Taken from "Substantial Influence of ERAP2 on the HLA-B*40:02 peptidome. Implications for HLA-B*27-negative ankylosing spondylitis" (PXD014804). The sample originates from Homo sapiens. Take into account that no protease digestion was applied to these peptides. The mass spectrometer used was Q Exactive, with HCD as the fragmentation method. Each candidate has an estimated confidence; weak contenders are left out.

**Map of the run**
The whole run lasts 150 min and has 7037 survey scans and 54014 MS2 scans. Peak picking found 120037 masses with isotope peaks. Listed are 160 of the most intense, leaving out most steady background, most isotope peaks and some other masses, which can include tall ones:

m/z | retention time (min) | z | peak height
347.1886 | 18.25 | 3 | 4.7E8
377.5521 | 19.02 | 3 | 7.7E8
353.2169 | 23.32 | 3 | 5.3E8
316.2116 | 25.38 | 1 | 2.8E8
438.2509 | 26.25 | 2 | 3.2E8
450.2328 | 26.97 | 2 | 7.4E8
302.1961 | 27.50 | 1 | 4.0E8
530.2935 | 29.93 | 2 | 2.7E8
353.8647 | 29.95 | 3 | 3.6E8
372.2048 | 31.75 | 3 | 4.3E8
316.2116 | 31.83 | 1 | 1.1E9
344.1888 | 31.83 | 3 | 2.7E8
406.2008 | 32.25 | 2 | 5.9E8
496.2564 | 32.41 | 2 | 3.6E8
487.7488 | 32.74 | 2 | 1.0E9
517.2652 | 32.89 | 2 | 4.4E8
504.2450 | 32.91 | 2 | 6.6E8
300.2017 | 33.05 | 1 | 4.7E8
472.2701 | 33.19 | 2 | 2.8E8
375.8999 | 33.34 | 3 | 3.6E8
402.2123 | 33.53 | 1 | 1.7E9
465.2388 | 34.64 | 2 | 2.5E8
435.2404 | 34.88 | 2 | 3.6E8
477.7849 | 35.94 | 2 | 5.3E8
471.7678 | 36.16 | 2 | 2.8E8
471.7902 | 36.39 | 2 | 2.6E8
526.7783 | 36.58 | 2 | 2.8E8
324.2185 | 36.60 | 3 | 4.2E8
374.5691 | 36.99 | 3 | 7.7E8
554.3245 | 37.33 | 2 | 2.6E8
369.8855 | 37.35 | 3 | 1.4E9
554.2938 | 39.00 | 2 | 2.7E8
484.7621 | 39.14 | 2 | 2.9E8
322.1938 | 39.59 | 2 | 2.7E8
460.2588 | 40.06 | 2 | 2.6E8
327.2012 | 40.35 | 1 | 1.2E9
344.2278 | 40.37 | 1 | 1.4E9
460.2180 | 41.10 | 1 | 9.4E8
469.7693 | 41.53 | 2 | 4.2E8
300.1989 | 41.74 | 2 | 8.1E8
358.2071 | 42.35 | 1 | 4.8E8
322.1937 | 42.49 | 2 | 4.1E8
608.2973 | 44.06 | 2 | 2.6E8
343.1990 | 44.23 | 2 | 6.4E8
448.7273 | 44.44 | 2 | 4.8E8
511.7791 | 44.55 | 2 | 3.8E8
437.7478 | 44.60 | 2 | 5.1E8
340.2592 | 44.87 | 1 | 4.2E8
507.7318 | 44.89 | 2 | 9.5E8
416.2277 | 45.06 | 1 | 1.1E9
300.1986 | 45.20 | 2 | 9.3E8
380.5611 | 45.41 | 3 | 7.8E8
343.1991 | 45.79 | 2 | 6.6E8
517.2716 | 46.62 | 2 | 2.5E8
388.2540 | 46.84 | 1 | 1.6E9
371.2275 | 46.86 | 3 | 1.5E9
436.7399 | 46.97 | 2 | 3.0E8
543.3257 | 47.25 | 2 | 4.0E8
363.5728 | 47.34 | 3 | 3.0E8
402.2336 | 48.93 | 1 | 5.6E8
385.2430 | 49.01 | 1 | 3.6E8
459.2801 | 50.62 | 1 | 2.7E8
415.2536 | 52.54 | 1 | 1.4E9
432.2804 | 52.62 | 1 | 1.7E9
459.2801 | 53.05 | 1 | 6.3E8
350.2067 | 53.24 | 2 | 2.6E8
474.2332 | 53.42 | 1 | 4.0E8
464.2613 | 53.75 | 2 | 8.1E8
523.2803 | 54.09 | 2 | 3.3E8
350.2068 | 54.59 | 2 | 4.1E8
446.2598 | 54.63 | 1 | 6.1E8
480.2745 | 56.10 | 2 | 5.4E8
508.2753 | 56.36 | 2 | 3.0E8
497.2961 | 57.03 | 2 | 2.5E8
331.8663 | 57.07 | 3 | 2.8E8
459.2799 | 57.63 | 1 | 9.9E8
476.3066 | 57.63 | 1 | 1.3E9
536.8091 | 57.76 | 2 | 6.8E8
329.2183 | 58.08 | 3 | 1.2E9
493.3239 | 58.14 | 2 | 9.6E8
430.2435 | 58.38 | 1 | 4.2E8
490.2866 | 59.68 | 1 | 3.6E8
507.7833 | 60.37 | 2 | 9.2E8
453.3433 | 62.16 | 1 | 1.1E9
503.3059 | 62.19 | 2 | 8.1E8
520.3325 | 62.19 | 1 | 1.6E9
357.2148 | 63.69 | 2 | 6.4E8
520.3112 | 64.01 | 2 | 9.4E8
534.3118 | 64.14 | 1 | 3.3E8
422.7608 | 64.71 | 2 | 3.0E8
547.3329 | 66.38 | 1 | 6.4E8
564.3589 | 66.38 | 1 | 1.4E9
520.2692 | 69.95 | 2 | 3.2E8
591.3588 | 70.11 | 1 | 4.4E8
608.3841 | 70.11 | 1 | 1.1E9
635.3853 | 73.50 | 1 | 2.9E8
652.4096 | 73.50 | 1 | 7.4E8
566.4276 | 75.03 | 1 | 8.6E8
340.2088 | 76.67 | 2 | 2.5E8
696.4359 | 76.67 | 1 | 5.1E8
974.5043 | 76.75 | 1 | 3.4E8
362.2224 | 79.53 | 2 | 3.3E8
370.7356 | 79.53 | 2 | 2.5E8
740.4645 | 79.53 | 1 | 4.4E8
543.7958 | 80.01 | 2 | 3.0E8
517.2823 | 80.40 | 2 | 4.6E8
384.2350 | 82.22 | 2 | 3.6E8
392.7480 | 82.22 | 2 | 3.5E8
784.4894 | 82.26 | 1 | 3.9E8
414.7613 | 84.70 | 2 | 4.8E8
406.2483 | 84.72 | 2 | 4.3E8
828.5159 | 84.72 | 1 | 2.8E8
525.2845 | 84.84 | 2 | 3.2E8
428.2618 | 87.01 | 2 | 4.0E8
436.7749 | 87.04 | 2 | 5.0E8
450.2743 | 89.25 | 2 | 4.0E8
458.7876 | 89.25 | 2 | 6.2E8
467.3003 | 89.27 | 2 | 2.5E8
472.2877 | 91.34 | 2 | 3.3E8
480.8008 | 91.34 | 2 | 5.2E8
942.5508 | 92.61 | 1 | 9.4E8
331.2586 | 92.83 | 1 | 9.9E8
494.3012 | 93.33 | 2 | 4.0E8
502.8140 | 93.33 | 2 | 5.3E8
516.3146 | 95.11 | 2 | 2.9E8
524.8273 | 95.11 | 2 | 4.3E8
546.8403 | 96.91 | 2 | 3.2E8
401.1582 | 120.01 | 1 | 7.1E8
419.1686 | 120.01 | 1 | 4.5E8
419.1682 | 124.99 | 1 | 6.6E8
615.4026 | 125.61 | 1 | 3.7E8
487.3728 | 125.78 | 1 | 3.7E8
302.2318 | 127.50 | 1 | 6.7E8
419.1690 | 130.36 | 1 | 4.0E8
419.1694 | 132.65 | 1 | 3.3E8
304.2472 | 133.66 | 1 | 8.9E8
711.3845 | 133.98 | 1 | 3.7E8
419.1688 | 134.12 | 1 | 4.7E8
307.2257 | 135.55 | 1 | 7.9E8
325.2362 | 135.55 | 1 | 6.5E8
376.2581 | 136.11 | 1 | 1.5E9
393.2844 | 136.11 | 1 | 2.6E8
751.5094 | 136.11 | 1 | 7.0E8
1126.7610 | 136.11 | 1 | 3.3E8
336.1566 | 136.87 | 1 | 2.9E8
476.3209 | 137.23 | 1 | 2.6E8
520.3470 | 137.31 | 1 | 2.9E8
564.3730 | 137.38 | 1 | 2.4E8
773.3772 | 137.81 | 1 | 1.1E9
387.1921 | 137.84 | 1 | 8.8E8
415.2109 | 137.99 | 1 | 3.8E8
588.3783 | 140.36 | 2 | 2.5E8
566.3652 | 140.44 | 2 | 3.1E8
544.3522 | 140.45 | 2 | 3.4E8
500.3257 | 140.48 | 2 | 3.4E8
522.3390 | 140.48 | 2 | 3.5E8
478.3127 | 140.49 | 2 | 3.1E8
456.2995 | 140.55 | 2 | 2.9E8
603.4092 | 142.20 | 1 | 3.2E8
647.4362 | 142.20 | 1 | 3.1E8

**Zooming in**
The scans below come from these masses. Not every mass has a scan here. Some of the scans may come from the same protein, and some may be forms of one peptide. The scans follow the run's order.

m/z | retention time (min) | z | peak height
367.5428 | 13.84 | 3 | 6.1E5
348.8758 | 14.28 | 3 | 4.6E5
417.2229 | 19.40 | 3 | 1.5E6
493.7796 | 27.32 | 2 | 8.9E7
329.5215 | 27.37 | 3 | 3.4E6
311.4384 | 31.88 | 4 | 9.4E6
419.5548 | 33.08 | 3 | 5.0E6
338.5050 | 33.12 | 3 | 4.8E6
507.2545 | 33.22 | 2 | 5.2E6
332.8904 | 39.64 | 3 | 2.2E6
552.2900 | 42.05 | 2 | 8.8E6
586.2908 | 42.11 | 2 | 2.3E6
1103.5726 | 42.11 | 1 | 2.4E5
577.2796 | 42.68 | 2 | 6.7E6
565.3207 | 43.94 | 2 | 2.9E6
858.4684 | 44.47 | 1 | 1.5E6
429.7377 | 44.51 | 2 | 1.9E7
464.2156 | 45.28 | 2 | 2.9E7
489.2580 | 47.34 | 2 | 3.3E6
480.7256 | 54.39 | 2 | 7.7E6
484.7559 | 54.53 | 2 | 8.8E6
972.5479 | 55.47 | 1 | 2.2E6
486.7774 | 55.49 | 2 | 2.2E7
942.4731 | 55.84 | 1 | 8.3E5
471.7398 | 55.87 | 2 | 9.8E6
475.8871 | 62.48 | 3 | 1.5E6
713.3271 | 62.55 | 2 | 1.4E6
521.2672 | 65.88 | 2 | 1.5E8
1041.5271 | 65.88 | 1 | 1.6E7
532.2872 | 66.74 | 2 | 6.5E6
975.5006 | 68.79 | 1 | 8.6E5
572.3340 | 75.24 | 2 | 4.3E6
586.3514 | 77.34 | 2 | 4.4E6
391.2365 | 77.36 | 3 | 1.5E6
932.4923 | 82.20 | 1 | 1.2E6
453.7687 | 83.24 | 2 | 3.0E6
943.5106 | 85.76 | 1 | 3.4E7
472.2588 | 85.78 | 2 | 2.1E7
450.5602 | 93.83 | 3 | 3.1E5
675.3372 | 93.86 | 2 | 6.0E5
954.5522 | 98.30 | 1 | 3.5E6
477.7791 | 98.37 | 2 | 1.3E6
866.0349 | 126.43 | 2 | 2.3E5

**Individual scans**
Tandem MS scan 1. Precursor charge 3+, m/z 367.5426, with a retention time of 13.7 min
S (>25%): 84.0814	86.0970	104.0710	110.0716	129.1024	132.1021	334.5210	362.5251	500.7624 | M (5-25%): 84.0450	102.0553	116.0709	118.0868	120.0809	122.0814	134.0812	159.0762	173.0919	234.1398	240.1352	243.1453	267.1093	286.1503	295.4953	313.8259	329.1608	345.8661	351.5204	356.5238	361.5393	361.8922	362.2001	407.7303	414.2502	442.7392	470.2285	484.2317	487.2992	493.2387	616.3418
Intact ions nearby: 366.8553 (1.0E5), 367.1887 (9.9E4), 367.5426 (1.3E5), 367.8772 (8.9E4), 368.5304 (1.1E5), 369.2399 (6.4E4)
What it could be:
1) REKAENRVV (90%)
From: Rho-associated protein kinase 1 (ROCK1, Q13464)
Annotation:
- 84.0450: imm E-H2O
- 84.0814: imm K-NH3
- 102.0553: imm E
- 118.0868: y1
- 234.1398: b4-H2O(2+)
- 243.1453: b4(2+)
- 286.1503: b2
- 361.5393: precursor-H2O(3+)
- 414.2502: b3
- 442.7392: b7(2+)
- 487.2992: y4
- 616.3418: y5

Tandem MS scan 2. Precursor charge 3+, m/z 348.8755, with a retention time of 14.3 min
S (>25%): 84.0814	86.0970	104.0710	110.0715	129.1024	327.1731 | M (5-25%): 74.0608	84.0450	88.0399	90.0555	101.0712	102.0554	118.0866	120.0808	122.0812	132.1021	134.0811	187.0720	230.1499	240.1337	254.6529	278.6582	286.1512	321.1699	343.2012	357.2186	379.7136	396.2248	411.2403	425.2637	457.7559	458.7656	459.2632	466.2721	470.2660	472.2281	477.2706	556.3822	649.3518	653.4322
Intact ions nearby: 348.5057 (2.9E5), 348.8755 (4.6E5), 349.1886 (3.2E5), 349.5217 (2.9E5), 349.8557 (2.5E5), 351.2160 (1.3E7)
What it could be:
1) KEKENRKL (40%)
2) KEVNRASKL (30%)
3) KKWLEVEI (5%)
4) other (25%)
More than one peptide fits the precursor and some of the fragments.
From: Rho-associated protein kinase 1 (ROCK1, Q13464) (or a close relative), if the peptide is right
Annotation, assuming the first:
- 84.0450: imm E-H2O
- 84.0814: imm K-NH3
- 86.0970: imm L/I
- 102.0554: imm E
- 132.1021: y1
- 230.1499: a2
- 240.1337: b2-H2O
- 343.2012: precursor-NH3(3+)
- 458.7656: y7(2+)

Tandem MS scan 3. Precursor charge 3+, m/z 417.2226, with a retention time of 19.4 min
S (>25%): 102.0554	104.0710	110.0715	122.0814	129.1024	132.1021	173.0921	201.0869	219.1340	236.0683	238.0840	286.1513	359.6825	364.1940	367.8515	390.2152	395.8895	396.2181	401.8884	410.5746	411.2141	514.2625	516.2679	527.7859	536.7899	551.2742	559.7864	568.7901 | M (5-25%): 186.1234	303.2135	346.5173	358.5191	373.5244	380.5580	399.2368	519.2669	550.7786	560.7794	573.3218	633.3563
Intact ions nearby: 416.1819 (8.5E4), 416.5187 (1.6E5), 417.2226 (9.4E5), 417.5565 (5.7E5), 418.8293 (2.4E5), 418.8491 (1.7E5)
What it could be:
1) REIDKKM[Oxidation]NSI (99%)
From: Phosphatidylinositol 3-kinase regulatory subunit gamma (PIK3R3, Q92569)
Annotation:
- 102.0554: imm E
- 132.1021: y1
- 219.1340: y2
- 286.1513: b2
- 395.8895: precursor-CH4SO(3+)
- 399.2368: b3
- 514.2625: b4
- 516.2679: b8(2+)
- 550.7786: b9-H2O(2+)
- 551.2742: b9-NH3(2+)
- 559.7864: b9(2+)

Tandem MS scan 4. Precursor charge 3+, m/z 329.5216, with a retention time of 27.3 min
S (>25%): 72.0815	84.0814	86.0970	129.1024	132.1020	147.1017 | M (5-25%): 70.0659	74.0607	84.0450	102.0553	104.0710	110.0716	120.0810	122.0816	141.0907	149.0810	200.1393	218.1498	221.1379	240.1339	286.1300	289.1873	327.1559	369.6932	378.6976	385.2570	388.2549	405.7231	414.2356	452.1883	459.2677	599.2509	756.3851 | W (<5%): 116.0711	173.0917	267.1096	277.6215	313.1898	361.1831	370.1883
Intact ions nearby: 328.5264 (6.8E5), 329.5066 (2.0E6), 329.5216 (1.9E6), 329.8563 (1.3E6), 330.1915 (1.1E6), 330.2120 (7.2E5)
What it could be:
1) KEKPGSEVL (90%)
From: Telomere-associated protein RIF1 (RIF1, Q5UIP0)
Annotation:
- 70.0659: imm P
- 72.0815: imm V
- 84.0450: imm E-H2O
- 84.0814: imm K-NH3
- 86.0970: imm L/I
- 102.0553: imm E
- 132.1020: y1
- 240.1339: b2-H2O
- 369.6932: b7-H2O(2+)
- 370.1883: b7-NH3(2+)
- 378.6976: b7(2+)
- 756.3851: b7

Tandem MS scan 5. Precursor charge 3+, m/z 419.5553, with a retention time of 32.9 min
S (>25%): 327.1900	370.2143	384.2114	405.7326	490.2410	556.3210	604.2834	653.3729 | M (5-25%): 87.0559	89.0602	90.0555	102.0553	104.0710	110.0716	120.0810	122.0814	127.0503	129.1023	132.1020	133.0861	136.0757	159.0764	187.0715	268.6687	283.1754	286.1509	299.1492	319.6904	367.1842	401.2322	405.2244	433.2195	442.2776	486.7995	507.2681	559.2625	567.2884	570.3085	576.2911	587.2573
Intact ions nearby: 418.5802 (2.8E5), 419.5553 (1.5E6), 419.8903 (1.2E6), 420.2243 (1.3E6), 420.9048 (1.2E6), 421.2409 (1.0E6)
What it could be:
1) REFGNPNRPVA (99%)
From: 18S rRNA aminocarboxypropyltransferase (TSR3, Q9UJK0)
Annotation:
- 87.0559: imm N
- 90.0555: y1
- 102.0553: imm E
- 120.0810: imm F
- 286.1509: b2
- 327.1900: y6(2+)
- 384.2114: y7(2+)
- 405.2244: a3
- 433.2195: b3
- 442.2776: y4
- 490.2410: b4
- 556.3210: y5
- 576.2911: a5
- 587.2573: b5-NH3
- 604.2834: b5
- 653.3729: y6

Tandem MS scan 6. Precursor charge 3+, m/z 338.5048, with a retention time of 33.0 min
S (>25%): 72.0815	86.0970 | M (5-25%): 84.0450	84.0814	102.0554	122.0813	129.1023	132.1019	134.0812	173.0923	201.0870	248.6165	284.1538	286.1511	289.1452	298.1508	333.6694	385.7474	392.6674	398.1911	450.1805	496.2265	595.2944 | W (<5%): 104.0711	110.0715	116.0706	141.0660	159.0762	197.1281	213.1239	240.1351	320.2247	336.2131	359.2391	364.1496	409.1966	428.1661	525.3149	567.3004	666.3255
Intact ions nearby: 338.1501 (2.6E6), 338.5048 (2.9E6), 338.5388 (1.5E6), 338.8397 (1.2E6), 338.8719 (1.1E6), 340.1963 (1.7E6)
What it could be:
1) RDHSVAESL (99%)
From: Delta(3,5)-Delta(2,4)-dienoyl-CoA isomerase, mitochondrial (ECH1, Q13011)
Annotation:
- 72.0815: imm V
- 84.0450: imm E-H2O
- 86.0970: imm L/I
- 102.0554: imm E
- 110.0715: imm H
- 132.1019: y1
- 173.0923: AE-CO internal
- 201.0870: AE internal
- 248.6165: b4(2+)
- 289.1452: b5-H2O(2+)
- 298.1508: b5(2+)
- 333.6694: b6(2+)
- 398.1911: b7(2+)
- 409.1966: b3
- 496.2265: b4
- 567.3004: a5
- 595.2944: b5
- 666.3255: b6

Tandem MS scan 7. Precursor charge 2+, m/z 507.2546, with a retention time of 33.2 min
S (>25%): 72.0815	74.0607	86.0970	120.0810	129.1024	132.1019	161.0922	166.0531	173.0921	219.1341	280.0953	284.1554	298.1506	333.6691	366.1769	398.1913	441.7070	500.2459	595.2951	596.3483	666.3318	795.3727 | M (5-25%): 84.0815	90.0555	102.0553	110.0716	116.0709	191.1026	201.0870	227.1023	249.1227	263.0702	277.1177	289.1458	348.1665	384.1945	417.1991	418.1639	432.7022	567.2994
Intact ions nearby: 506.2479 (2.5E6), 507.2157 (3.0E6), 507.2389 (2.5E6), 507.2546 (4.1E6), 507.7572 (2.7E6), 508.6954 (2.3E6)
The same neutral mass as scan 6, in a different charge state and at about the same time. Shared peaks include that scan's b5, b5(2+), b6, b6(2+), b7(2+) and y1.
What it could be:
1) RDHSVAESL (90%)
From: Delta(3,5)-Delta(2,4)-dienoyl-CoA isomerase, mitochondrial (ECH1, Q13011)
Annotation:
- 72.0815: imm V
- 86.0970: imm L/I
- 102.0553: imm E
- 110.0716: imm H
- 132.1019: y1
- 173.0921: AE-CO internal
- 201.0870: AE internal
- 219.1341: y2
- 289.1458: b5-H2O(2+)
- 298.1506: b5(2+)
- 333.6691: b6(2+)
- 398.1913: b7(2+)
- 432.7022: b8-H2O(2+)
- 441.7070: b8(2+)
- 567.2994: a5
- 595.2951: b5
- 666.3318: b6
- 795.3727: b7

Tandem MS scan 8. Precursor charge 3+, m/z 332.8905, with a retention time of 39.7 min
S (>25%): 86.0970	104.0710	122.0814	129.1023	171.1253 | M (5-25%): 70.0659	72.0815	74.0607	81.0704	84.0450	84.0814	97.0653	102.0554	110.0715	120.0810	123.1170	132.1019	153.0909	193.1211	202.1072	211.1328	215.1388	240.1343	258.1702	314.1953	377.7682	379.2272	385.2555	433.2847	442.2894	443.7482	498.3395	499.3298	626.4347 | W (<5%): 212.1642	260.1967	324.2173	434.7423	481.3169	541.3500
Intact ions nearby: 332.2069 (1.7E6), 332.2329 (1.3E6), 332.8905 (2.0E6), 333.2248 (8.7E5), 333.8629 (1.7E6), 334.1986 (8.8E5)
What it could be:
1) IEKKLPRL (99%)
From: Telomere-associated protein RIF1 (RIF1, Q5UIP0)
Annotation:
- 70.0659: imm P
- 84.0450: imm E-H2O
- 84.0814: imm K-NH3
- 86.0970: imm L/I
- 102.0554: imm E
- 132.1019: y1
- 215.1388: a2
- 377.7682: y6(2+)
- 385.2555: y3
- 433.2847: b7(2+)
- 442.2894: y7(2+)
- 481.3169: b4-H2O
- 498.3395: y4
- 626.4347: y5

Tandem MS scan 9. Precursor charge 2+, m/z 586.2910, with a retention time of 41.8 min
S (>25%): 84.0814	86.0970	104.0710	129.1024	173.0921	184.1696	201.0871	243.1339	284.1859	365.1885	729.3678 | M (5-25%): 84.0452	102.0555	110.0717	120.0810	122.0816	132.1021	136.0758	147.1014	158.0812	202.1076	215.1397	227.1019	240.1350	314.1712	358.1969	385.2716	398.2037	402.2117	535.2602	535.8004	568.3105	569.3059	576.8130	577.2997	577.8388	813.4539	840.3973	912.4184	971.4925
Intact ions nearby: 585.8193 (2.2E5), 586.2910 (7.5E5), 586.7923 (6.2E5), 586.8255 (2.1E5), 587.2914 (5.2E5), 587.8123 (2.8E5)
What it could be:
1) AEIEPPHHEL (99%)
From: STE20-like serine/threonine-protein kinase (SLK, Q9H2G2)
Annotation:
- 84.0452: imm E-H2O
- 86.0970: imm L/I
- 102.0555: imm E
- 110.0717: imm H
- 132.1021: y1
- 173.0921: a2
- 201.0871: b2
- 227.1019: EP internal
- 243.1339: y2-H2O
- 314.1712: b3
- 365.1885: y6(2+)
- 398.2037: y3
- 535.2602: y4
- 729.3678: y6
- 840.3973: y7-H2O
- 971.4925: y8

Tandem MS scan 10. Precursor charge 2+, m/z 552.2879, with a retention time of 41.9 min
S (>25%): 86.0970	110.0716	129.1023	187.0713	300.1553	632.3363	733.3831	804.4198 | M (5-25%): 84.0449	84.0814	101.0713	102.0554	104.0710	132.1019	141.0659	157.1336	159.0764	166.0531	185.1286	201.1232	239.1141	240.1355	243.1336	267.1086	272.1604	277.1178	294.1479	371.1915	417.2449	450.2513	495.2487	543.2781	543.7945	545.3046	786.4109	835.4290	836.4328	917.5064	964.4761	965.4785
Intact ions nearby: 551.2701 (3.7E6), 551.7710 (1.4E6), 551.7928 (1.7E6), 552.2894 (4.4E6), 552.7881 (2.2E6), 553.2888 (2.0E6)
What it could be:
1) GEIATSQERL (99%)
From: NFX1-type zinc finger-containing protein 1 (ZNFX1, Q9P2E3)
Annotation:
- 84.0449: imm E-H2O
- 86.0970: imm L/I
- 101.0713: imm Q
- 102.0554: imm E
- 132.1019: y1
- 157.1336: IA-CO internal
- 159.0764: a2
- 185.1286: IA internal
- 187.0713: b2
- 243.1336: EI internal
- 272.1604: a3
- 300.1553: b3
- 371.1915: b4
- 417.2449: y3
- 450.2513: y8-H2O(2+)
- 543.2781: precursor-H2O(2+)
- 545.3046: y4
- 632.3363: y5
- 733.3831: y6
- 786.4109: y7-H2O
- 804.4198: y7
- 917.5064: y8

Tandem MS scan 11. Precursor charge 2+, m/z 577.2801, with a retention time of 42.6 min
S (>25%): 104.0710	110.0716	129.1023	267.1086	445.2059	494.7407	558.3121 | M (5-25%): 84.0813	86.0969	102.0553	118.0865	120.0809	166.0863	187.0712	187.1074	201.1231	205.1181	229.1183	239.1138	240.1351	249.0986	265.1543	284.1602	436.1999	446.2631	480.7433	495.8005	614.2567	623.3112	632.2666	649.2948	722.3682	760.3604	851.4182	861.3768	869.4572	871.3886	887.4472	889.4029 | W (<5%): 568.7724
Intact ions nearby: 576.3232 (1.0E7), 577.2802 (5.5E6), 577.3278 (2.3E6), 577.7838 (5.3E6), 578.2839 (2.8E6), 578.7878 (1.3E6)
What it could be:
1) HEYTTKEVF (99%)
From: DNA topoisomerase I, mitochondrial (TOP1MT, Q969P6)
Annotation:
- 84.0813: imm K-NH3
- 102.0553: imm E
- 110.0716: imm H
- 120.0809: imm F
- 166.0863: y1
- 239.1138: a2
- 249.0986: b2-H2O
- 265.1543: y2
- 267.1086: b2
- 436.1999: b7-H2O(2+)
- 445.2059: b7(2+)
- 494.7407: b8(2+)
- 614.2567: b5-H2O
- 632.2666: b5
- 760.3604: b6
- 871.3886: b7-H2O
- 887.4472: y7
- 889.4029: b7

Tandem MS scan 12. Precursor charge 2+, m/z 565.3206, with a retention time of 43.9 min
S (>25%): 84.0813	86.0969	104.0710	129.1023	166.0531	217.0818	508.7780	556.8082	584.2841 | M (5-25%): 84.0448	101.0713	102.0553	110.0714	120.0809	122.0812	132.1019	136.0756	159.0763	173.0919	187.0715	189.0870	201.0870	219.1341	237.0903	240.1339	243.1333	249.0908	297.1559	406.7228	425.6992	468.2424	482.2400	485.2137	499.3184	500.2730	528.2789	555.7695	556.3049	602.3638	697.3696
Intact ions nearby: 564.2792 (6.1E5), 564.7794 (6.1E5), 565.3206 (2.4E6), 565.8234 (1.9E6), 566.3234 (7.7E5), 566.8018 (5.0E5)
What it could be:
1) RELEQRVSL (95%)
From: Serine/threonine-protein kinase TAO1 (TAOK1, Q7L7X3)
Annotation:
- 84.0448: imm E-H2O
- 86.0969: imm L/I
- 101.0713: imm Q
- 102.0553: imm E
- 132.1019: y1
- 219.1341: y2
- 406.7228: b6(2+)
- 528.2789: b4
- 556.8082: precursor-NH3(2+)
- 602.3638: y5

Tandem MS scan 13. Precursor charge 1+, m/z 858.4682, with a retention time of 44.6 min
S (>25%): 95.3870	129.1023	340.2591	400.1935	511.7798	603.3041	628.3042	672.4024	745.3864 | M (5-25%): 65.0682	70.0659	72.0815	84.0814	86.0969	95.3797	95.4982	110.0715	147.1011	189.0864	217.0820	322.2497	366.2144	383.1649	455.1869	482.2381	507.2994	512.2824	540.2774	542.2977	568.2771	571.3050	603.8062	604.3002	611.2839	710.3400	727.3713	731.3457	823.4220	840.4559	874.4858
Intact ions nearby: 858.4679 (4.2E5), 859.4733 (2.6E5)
What it could be:
1) GEGRVEVL (99%)
From: Lysyl oxidase homolog 2 (LOXL2, Q9Y4K0) (or a close relative)
Annotation:
- 72.0815: imm V
- 86.0969: imm L/I
- 383.1649: b4-NH3
- 400.1935: b4
- 482.2381: b5-NH3
- 611.2839: b6-NH3
- 628.3042: b6
- 672.4024: y6
- 710.3400: b7-NH3
- 727.3713: b7
- 840.4559: precursor-H2O

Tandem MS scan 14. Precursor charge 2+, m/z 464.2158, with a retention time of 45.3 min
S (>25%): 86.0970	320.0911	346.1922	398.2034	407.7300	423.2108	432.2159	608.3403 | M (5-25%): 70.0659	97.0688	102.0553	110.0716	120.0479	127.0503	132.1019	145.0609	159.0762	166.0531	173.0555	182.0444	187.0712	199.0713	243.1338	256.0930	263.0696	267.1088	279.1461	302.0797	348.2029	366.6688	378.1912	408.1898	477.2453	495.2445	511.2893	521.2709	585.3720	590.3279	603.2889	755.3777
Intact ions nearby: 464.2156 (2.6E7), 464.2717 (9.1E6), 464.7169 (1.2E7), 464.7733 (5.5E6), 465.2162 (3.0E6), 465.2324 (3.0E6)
What it could be:
1) GDM[Oxidation]PIHEL (99%)
From: Mesoderm induction early response protein 1 (MIER1, Q8N108)
Annotation:
- 70.0659: imm P
- 86.0970: imm L/I
- 102.0553: imm E
- 110.0716: imm H
- 132.1019: y1
- 145.0609: a2
- 173.0555: b2
- 243.1338: y2-H2O
- 256.0930: b3-CH4SO
- 263.0696: DM[Oxidation] internal
- 267.1088: HE internal
- 302.0797: b3-H2O
- 320.0911: b3
- 346.1922: y6-CH4SO(2+)
- 348.2029: PIH internal
- 378.1912: y6(2+)
- 398.2034: y3
- 432.2159: precursor-CH4SO(2+)
- 477.2453: PIHE internal
- 511.2893: y4
- 590.3279: y5-H2O
- 603.2889: b6-CH4SO
- 608.3403: y5
- 755.3777: y6

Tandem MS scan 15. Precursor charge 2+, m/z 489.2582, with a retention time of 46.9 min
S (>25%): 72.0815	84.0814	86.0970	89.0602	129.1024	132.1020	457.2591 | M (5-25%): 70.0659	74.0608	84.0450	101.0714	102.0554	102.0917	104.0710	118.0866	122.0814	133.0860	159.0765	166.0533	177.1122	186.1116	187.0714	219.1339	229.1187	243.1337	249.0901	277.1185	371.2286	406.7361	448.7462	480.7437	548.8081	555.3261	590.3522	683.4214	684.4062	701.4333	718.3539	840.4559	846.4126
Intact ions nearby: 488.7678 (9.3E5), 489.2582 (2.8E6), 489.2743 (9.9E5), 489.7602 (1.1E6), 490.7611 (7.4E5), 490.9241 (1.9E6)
What it could be:
1) M[Oxidation]EVRVSQL (80%)
2) M[Oxidation]EVRVQSI (10%)
More than one peptide fits the precursor and some of the fragments.
From: Core-binding factor subunit beta (CBFB, Q13951), if the peptide is right
Annotation, assuming the first:
- 72.0815: imm V
- 84.0450: imm E-H2O
- 86.0970: imm L/I
- 101.0714: imm Q
- 102.0554: imm E
- 132.1020: y1
- 243.1337: y2-NH3
- 249.0901: a2
- 406.7361: y7-H2O(2+)
- 457.2591: precursor-CH4SO(2+)
- 480.7437: precursor-NH3(2+)
- 683.4214: y6-H2O
- 684.4062: y6-NH3
- 701.4333: y6
- 718.3539: b6
- 846.4126: b7

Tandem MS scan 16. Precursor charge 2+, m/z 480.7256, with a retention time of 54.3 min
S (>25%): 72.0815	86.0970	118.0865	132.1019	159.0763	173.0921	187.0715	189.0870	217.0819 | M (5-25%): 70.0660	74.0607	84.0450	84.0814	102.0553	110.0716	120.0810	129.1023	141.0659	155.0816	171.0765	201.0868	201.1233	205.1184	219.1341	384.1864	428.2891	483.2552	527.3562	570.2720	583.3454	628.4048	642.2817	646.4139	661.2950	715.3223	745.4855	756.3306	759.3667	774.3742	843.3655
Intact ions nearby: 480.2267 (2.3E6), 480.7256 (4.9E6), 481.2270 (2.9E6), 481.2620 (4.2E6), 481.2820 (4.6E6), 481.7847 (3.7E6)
What it could be:
1) GEIGHFDSV (99%)
From: Aftiphilin (AFTPH, Q6ULP2)
Annotation:
- 72.0815: imm V
- 84.0450: imm E-H2O
- 86.0970: imm L/I
- 102.0553: imm E
- 110.0716: imm H
- 118.0865: y1
- 120.0810: imm F
- 159.0763: a2
- 187.0715: b2
- 205.1184: y2
- 661.2950: y6
- 756.3306: b7
- 774.3742: y7
- 843.3655: b8

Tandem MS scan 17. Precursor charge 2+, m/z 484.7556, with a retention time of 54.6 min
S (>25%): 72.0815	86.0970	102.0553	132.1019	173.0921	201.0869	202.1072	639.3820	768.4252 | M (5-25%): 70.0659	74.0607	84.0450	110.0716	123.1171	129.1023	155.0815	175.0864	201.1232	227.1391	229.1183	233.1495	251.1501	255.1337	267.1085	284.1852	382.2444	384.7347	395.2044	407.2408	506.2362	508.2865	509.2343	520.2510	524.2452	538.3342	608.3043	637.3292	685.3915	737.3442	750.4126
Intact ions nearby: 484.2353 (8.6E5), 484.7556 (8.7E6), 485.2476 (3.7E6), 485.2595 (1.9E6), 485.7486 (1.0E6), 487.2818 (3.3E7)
What it could be:
1) AEETGVHII (99%)
From: N-acetyltaurine hydrolase (PTER, Q96BW5)
Annotation:
- 72.0815: imm V
- 74.0607: imm T
- 84.0450: imm E-H2O
- 86.0970: imm L/I
- 102.0553: imm E
- 110.0716: imm H
- 132.1019: y1
- 173.0921: a2
- 201.0869: b2
- 251.1501: HI internal
- 382.2444: y3
- 395.2044: TGVH internal
- 407.2408: GVHI internal
- 538.3342: y5
- 639.3820: y6
- 750.4126: y7-H2O
- 768.4252: y7

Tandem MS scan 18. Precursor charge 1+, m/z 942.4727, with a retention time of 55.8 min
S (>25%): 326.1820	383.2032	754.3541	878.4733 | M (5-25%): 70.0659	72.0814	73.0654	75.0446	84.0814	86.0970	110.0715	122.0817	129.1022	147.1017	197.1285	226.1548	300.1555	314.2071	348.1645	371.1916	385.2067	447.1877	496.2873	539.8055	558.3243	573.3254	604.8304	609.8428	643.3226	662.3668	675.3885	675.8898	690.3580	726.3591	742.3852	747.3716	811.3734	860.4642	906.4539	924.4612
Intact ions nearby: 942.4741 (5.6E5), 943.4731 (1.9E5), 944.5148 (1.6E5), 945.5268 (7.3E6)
What it could be:
1) AEVM[Oxidation]LGHGL (99%)
From: Lipopolysaccharide-responsive and beige-like anchor protein (LRBA, P50851)
Annotation:
- 72.0814: imm V
- 86.0970: imm L/I
- 110.0715: imm H
- 300.1555: b3
- 326.1820: y3
- 383.2032: y4
- 447.1877: b4
- 496.2873: y5
- 643.3226: y6
- 690.3580: b7-CH4SO
- 726.3591: a7
- 742.3852: y7
- 754.3541: b7
- 811.3734: b8
- 878.4733: precursor-CH4SO
- 924.4612: precursor-H2O

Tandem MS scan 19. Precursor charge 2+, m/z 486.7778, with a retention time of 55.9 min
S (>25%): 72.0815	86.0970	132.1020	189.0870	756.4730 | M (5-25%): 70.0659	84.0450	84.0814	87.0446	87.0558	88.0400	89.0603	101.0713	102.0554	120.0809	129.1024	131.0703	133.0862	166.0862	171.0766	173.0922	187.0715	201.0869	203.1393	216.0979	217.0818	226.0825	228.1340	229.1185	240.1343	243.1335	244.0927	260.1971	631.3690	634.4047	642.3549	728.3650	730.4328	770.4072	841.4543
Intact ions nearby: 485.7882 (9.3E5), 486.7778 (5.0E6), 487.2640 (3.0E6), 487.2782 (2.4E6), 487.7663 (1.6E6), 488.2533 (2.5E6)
What it could be:
1) SEGIRVQAL (99%)
From: Lipopolysaccharide-responsive and beige-like anchor protein (LRBA, P50851)
Annotation:
- 72.0815: imm V
- 84.0450: imm E-H2O
- 86.0970: imm L/I
- 101.0713: imm Q
- 102.0554: imm E
- 132.1020: y1
- 187.0715: EG internal
- 189.0870: a2
- 203.1393: y2
- 217.0818: b2
- 228.1340: VQ internal
- 642.3549: b6
- 756.4730: y7
- 841.4543: b8

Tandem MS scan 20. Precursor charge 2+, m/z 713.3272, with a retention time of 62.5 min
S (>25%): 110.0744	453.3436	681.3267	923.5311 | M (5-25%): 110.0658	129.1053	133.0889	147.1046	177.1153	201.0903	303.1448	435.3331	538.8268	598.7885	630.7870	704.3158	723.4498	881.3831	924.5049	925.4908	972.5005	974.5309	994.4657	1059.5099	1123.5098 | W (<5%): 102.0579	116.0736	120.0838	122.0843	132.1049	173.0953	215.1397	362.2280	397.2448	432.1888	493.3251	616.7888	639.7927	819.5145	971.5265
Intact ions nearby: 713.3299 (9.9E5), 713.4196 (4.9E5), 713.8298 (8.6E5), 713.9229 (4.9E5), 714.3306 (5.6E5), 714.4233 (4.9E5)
What it could be:
1) REFTM[Oxidation]AEIEHF (90%)
From: Glycine--tRNA ligase (GARS1, P41250)
Annotation:
- 303.1448: y2
- 432.1888: y3
- 630.7870: b10(2+)
- 681.3267: precursor-CH4SO(2+)
- 704.3158: precursor-H2O(2+)
- 881.3831: b7
- 994.4657: b8
- 1059.5099: b9-CH4SO
- 1123.5098: b9

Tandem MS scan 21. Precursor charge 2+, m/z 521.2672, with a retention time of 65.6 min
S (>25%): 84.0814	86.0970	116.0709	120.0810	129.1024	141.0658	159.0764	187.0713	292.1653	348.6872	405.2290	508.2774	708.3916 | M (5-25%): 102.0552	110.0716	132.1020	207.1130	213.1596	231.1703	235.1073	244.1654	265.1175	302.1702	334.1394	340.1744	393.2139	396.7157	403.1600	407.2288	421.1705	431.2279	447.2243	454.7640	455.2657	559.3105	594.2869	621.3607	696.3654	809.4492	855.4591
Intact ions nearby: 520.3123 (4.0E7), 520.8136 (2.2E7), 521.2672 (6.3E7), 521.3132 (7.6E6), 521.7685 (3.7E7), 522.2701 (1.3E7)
What it could be:
1) GEFSITYKP (99%)
From: Small ribosomal subunit protein uS19 (RPS15, P62841)
Annotation:
- 84.0814: imm K-NH3
- 86.0970: imm L/I
- 102.0552: imm E
- 116.0709: y1
- 120.0810: imm F
- 159.0764: a2
- 187.0713: b2
- 207.1130: FS-CO internal
- 235.1073: FS internal
- 244.1654: y2
- 265.1175: TY internal
- 292.1653: YK internal
- 302.1702: SIT internal
- 334.1394: b3
- 393.2139: TYK internal
- 403.1600: b4-H2O
- 407.2288: y3
- 421.1705: b4
- 508.2774: y4
- 621.3607: y5
- 708.3916: y6
- 855.4591: y7

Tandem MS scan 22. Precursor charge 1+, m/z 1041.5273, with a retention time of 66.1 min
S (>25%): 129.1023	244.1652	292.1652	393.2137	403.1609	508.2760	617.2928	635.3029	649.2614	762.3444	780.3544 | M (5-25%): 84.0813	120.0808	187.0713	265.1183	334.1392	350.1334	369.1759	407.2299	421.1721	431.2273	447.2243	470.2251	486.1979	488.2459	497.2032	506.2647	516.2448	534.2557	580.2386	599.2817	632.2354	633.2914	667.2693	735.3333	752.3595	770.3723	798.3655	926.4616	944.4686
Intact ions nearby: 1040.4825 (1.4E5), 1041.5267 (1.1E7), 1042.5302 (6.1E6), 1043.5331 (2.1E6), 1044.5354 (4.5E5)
Same neutral mass as scan 21, at another charge and at about the same time. Shared peaks include scan 21's b2, b3, b4, y2, y3 and y4.
What it could be:
1) GEFSITYKP (99%)
From: Small ribosomal subunit protein uS19 (RPS15, P62841)
Annotation:
- 84.0813: imm K-NH3
- 120.0808: imm F
- 187.0713: b2
- 244.1652: y2
- 265.1183: TY internal
- 292.1652: YK internal
- 334.1392: b3
- 393.2137: TYK internal
- 403.1609: b4-H2O
- 407.2299: y3
- 421.1721: b4
- 508.2760: y4
- 516.2448: b5-H2O
- 534.2557: b5
- 617.2928: b6-H2O
- 635.3029: b6
- 770.3723: a7
- 780.3544: b7-H2O
- 798.3655: b7
- 926.4616: b8

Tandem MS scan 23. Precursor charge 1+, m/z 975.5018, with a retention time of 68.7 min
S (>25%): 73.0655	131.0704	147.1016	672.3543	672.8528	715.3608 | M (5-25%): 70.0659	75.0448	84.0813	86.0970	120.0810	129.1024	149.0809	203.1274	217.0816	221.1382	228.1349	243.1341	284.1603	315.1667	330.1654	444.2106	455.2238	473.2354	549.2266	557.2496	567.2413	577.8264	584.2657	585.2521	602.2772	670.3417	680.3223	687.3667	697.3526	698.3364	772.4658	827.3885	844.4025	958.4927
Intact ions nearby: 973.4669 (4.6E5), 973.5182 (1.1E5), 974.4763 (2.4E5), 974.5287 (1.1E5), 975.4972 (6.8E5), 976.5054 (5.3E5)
What it could be:
1) LESASNIEL (99%)
From: Lipopolysaccharide-responsive and beige-like anchor protein (LRBA, P50851)
Annotation:
- 86.0970: imm L/I
- 243.1341: b2
- 315.1667: SNI internal
- 330.1654: b3
- 444.2106: SNIE internal
- 584.2657: b6-H2O
- 585.2521: b6-NH3
- 602.2772: b6
- 687.3667: a7
- 697.3526: b7-H2O
- 698.3364: b7-NH3
- 715.3608: b7
- 844.4025: b8

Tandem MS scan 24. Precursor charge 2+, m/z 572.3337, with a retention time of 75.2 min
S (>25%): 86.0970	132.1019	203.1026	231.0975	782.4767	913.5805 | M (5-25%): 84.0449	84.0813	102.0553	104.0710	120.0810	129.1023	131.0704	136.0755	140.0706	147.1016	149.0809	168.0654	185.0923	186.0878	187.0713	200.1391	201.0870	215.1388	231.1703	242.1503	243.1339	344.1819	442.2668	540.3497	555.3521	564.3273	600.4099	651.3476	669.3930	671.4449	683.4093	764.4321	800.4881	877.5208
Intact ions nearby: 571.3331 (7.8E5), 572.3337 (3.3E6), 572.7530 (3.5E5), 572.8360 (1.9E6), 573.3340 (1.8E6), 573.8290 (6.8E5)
What it could be:
1) TELEAKLQVL (99%)
From: Cytohesin-interacting protein (CYTIP, O60759)
Annotation:
- 84.0449: imm E-H2O
- 84.0813: imm K-NH3
- 86.0970: imm L/I
- 102.0553: imm E
- 132.1019: y1
- 200.1391: AK internal
- 201.0870: EA internal
- 203.1026: a2
- 215.1388: EL-CO internal
- 231.0975: b2
- 231.1703: y2
- 242.1503: LQ internal
- 243.1339: EL internal
- 344.1819: b3
- 442.2668: LEAK internal
- 600.4099: y5
- 671.4449: y6
- 782.4767: y7-H2O
- 800.4881: y7
- 913.5805: y8

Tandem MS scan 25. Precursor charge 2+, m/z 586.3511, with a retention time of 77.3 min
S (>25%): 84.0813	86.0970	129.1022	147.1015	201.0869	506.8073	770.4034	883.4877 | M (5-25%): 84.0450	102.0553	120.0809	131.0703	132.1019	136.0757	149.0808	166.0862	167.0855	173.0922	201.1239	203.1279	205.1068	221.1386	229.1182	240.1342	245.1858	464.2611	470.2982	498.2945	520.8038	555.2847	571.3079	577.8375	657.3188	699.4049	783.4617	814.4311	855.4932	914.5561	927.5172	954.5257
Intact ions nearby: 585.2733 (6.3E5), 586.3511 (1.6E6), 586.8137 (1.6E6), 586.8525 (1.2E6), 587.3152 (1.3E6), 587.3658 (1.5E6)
What it could be:
1) KEAELKDLLL (99%)
From: Wee1-like protein kinase (WEE1, P30291)
Annotation:
- 84.0450: imm E-H2O
- 84.0813: imm K-NH3
- 86.0970: imm L/I
- 102.0553: imm E
- 132.1019: y1
- 240.1342: b2-H2O
- 245.1858: y2
- 464.2611: b8(2+)
- 470.2982: LKDL internal
- 520.8038: b9(2+)
- 571.3079: b5
- 577.8375: precursor-NH3(2+)
- 699.4049: b6
- 814.4311: b7
- 914.5561: y8
- 927.5172: b8

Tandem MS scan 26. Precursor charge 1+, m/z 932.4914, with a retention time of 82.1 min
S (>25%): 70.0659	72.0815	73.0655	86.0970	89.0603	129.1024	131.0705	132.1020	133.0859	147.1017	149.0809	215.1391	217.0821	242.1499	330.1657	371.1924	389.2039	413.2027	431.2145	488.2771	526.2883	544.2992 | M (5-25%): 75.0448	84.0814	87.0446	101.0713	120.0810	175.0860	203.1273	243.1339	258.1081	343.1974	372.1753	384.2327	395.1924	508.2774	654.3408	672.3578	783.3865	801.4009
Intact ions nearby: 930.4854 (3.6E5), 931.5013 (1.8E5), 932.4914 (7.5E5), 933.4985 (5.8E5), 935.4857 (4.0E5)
What it could be:
1) SELTLQEL (55%)
2) ITDTLQEL (45%)
More than one peptide fits the precursor and some of the fragments.
From: Ubiquitin-protein ligase E3A (UBE3A, Q05086), if the peptide is right
Annotation, assuming the first:
- 86.0970: imm L/I
- 101.0713: imm Q
- 132.1020: y1
- 215.1391: LT internal
- 217.0821: b2
- 242.1499: LQ internal
- 243.1339: y2-H2O
- 258.1081: QE internal
- 330.1657: b3
- 343.1974: TLQ internal
- 371.1924: y3-H2O
- 389.2039: y3
- 413.2027: b4-H2O
- 431.2145: b4
- 526.2883: b5-H2O
- 544.2992: b5
- 654.3408: b6-H2O
- 672.3578: b6
- 783.3865: b7-H2O
- 801.4009: b7

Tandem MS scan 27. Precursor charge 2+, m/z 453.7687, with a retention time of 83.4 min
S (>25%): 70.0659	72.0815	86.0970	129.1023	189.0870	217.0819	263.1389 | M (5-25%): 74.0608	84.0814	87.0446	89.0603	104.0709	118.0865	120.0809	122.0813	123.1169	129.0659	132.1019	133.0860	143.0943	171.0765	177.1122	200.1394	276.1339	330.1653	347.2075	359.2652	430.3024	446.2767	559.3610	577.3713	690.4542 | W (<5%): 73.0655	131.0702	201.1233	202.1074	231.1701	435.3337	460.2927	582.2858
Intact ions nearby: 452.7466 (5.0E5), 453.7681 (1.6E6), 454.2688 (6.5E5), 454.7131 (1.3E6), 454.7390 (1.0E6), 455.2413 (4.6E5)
What it could be:
1) TDIFAKVL (98%)
From: Mediator of RNA polymerase II transcription subunit 24 (MED24, O75448)
Annotation:
- 72.0815: imm V
- 74.0608: a1
- 84.0814: imm K-NH3
- 86.0970: imm L/I
- 120.0809: imm F
- 132.1019: y1
- 189.0870: a2
- 200.1394: AK internal
- 217.0819: b2
- 231.1701: y2
- 330.1653: b3
- 347.2075: FAK internal
- 359.2652: y3
- 430.3024: y4
- 446.2767: FAKV internal
- 460.2927: IFAK internal
- 577.3713: y5
- 690.4542: y6

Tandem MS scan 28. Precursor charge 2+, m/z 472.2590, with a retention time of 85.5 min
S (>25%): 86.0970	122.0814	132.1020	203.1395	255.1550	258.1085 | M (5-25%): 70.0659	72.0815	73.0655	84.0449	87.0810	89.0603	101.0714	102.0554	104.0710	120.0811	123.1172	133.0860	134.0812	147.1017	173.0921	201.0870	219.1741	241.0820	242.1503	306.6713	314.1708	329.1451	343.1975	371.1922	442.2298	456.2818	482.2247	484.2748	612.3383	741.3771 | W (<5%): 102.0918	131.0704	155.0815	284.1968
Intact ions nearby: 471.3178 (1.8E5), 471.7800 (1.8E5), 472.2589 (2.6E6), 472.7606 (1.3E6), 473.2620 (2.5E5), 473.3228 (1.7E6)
What it could be:
1) AEGLLQEAL (99%)
From: Coatomer subunit epsilon (COPE, O14579)
Annotation:
- 84.0449: imm E-H2O
- 86.0970: imm L/I
- 101.0714: imm Q
- 102.0554: imm E
- 132.1020: y1
- 173.0921: a2
- 201.0870: b2
- 203.1395: y2
- 242.1503: LQ internal
- 258.1085: b3
- 284.1968: GLL internal
- 314.1708: y3-H2O
- 329.1451: QEA internal
- 343.1975: a4
- 371.1922: b4
- 442.2298: y4-H2O
- 456.2818: a5
- 484.2748: b5
- 612.3383: b6
- 741.3771: b7

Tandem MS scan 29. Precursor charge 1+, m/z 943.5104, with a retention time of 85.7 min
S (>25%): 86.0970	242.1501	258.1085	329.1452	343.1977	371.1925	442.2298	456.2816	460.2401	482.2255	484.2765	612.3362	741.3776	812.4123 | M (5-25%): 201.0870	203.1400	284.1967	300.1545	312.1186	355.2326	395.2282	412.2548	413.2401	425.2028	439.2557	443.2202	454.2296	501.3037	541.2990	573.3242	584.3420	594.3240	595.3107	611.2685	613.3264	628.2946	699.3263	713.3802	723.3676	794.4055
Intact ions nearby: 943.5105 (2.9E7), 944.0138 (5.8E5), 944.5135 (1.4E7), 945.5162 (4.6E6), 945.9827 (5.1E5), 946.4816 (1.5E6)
The same neutral mass as scan 28, in a different charge state and at about the same time. The peaks in common include that scan's b2, b3, b4, b5, b6, b7 and y2.
What it could be:
1) AEGLLQEAL (99%)
From: Coatomer subunit epsilon (COPE, O14579)
Annotation:
- 86.0970: imm L/I
- 201.0870: b2
- 203.1400: y2
- 242.1501: LQ internal
- 258.1085: b3
- 284.1967: GLL internal
- 300.1545: EGL internal
- 329.1452: QEA internal
- 343.1977: a4
- 355.2326: LLQ internal
- 371.1925: b4
- 412.2548: GLLQ internal
- 413.2401: EGLL internal
- 442.2298: y4-H2O
- 456.2816: a5
- 460.2401: y4
- 484.2765: b5
- 573.3242: y5
- 584.3420: a6
- 594.3240: b6-H2O
- 595.3107: b6-NH3
- 612.3362: b6
- 713.3802: a7
- 723.3676: b7-H2O
- 741.3776: b7
- 794.4055: b8-H2O
- 812.4123: b8

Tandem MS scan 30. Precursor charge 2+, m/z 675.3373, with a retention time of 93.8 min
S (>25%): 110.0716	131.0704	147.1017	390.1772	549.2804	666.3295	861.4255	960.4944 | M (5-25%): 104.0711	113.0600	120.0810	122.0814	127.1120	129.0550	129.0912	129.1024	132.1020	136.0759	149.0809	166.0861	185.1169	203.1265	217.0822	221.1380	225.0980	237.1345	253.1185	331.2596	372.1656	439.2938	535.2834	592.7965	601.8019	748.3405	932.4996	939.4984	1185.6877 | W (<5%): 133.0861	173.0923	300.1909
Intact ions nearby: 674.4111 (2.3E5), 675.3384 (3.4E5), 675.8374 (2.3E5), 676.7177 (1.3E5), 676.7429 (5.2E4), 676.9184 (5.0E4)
What it could be:
1) REFWEIVHSF (99%)
From: Ubiquitin-protein ligase E3A (UBE3A, Q05086)
Annotation:
- 110.0716: imm H
- 120.0810: imm F
- 166.0861: y1
- 225.0980: HS internal
- 237.1345: VH internal
- 253.1185: y2
- 372.1656: y3-H2O
- 390.1772: y3
- 549.2804: b8(2+)
- 592.7965: b9(2+)
- 666.3295: precursor-H2O(2+)
- 748.3405: b5
- 861.4255: b6
- 932.4996: a7
- 960.4944: b7

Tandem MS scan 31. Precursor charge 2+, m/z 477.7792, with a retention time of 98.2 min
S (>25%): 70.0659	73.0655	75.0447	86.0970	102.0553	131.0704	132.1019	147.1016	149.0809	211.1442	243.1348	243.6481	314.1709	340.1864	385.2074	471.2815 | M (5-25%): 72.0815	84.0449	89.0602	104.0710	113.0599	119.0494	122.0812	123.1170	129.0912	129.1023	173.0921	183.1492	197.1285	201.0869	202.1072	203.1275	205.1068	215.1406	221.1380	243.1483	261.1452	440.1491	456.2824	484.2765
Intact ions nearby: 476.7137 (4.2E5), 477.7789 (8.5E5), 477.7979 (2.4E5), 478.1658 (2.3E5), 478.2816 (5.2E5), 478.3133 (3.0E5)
What it could be:
1) AELAVPIEL (99%)
From: Cullin-7 (CUL7, Q14999)
Annotation:
- 70.0659: imm P
- 72.0815: imm V
- 84.0449: imm E-H2O
- 86.0970: imm L/I
- 102.0553: imm E
- 132.1019: y1
- 173.0921: a2
- 201.0869: b2
- 243.1348: y2-H2O
- 261.1452: y2
- 314.1709: b3
- 340.1864: PIE internal
- 385.2074: b4
- 456.2824: a5
- 471.2815: y4
- 484.2765: b5

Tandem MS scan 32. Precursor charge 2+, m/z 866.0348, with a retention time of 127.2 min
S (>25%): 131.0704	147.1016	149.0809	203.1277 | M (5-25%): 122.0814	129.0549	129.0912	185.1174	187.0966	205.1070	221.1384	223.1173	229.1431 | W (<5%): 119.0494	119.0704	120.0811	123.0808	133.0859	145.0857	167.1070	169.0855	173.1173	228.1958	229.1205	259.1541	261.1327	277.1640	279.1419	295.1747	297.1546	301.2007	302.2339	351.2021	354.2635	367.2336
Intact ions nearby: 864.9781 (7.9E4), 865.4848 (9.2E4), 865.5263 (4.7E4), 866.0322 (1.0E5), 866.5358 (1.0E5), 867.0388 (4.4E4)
What it could be: unassigned

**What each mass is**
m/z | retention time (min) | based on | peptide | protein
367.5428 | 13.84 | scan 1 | REKAENRVV | ROCK1
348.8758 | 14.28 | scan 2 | KEKENRKL (only a guess) | ROCK1 (or a close relative), if the peptide is right
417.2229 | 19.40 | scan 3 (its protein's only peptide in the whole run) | REIDKKM[Oxidation]NSI | PIK3R3 (rests on one peptide)
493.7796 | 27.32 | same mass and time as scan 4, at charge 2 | KEKPGSEVL | RIF1
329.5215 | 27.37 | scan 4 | KEKPGSEVL | RIF1
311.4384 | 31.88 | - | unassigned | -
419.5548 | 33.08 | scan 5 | REFGNPNRPVA | TSR3
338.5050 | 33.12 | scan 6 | RDHSVAESL | ECH1
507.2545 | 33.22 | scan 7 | RDHSVAESL | ECH1
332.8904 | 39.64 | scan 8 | IEKKLPRL | RIF1
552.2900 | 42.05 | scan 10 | GEIATSQERL | ZNFX1
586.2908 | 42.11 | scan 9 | AEIEPPHHEL | SLK
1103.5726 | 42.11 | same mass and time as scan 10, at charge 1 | GEIATSQERL | ZNFX1
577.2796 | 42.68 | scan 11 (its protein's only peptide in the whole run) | HEYTTKEVF | TOP1MT (rests on one peptide)
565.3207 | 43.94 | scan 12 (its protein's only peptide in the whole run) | RELEQRVSL | TAOK1 (rests on one peptide)
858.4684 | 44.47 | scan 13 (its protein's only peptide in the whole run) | GEGRVEVL | LOXL2 (or a close relative) (rests on one peptide)
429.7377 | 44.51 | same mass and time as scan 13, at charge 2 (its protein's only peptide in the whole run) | GEGRVEVL | LOXL2 (or a close relative) (rests on one peptide)
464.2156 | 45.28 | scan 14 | GDM[Oxidation]PIHEL | MIER1
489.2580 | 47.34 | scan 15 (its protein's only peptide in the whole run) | M[Oxidation]EVRVSQL (uncertain) | CBFB, if the peptide is right (rests on one peptide)
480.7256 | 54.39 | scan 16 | GEIGHFDSV | AFTPH
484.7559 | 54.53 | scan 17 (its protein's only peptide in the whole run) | AEETGVHII | PTER (rests on one peptide)
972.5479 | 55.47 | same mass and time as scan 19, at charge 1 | SEGIRVQAL | LRBA
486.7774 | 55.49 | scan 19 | SEGIRVQAL | LRBA
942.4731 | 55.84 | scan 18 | AEVM[Oxidation]LGHGL | LRBA
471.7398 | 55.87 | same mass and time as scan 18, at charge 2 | AEVM[Oxidation]LGHGL | LRBA
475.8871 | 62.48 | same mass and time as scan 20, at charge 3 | REFTM[Oxidation]AEIEHF | GARS1
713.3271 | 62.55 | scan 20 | REFTM[Oxidation]AEIEHF | GARS1
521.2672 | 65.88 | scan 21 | GEFSITYKP | RPS15
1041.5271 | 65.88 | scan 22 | GEFSITYKP | RPS15
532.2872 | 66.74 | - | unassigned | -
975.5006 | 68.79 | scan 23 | LESASNIEL | LRBA
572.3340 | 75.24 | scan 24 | TELEAKLQVL | CYTIP
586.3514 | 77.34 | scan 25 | KEAELKDLLL | WEE1
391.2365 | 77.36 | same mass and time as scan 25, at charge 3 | KEAELKDLLL | WEE1
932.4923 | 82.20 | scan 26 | SELTLQEL (uncertain) | UBE3A, if the peptide is right
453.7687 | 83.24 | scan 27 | TDIFAKVL | MED24
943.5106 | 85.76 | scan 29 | AEGLLQEAL | COPE
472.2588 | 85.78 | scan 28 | AEGLLQEAL | COPE
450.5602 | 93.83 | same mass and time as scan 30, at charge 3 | REFWEIVHSF | UBE3A
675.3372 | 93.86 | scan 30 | REFWEIVHSF | UBE3A
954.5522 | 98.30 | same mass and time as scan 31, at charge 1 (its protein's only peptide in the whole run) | AELAVPIEL | CUL7 (rests on one peptide)
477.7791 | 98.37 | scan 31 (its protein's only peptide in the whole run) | AELAVPIEL | CUL7 (rests on one peptide)
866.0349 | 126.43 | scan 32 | unassigned | -

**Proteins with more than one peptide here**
- Scans 4 and 8: 2 peptides of Telomere-associated protein RIF1 (RIF1, Q5UIP0). These scans cover residues 49-56 and 519-527 of its 2472 residues.
- Scans 18, 19 and 23: 3 peptides of Lipopolysaccharide-responsive and beige-like anchor protein (LRBA, P50851). These scans cover residues 732-740, 756-764 and 1001-1009 of its 2863 residues.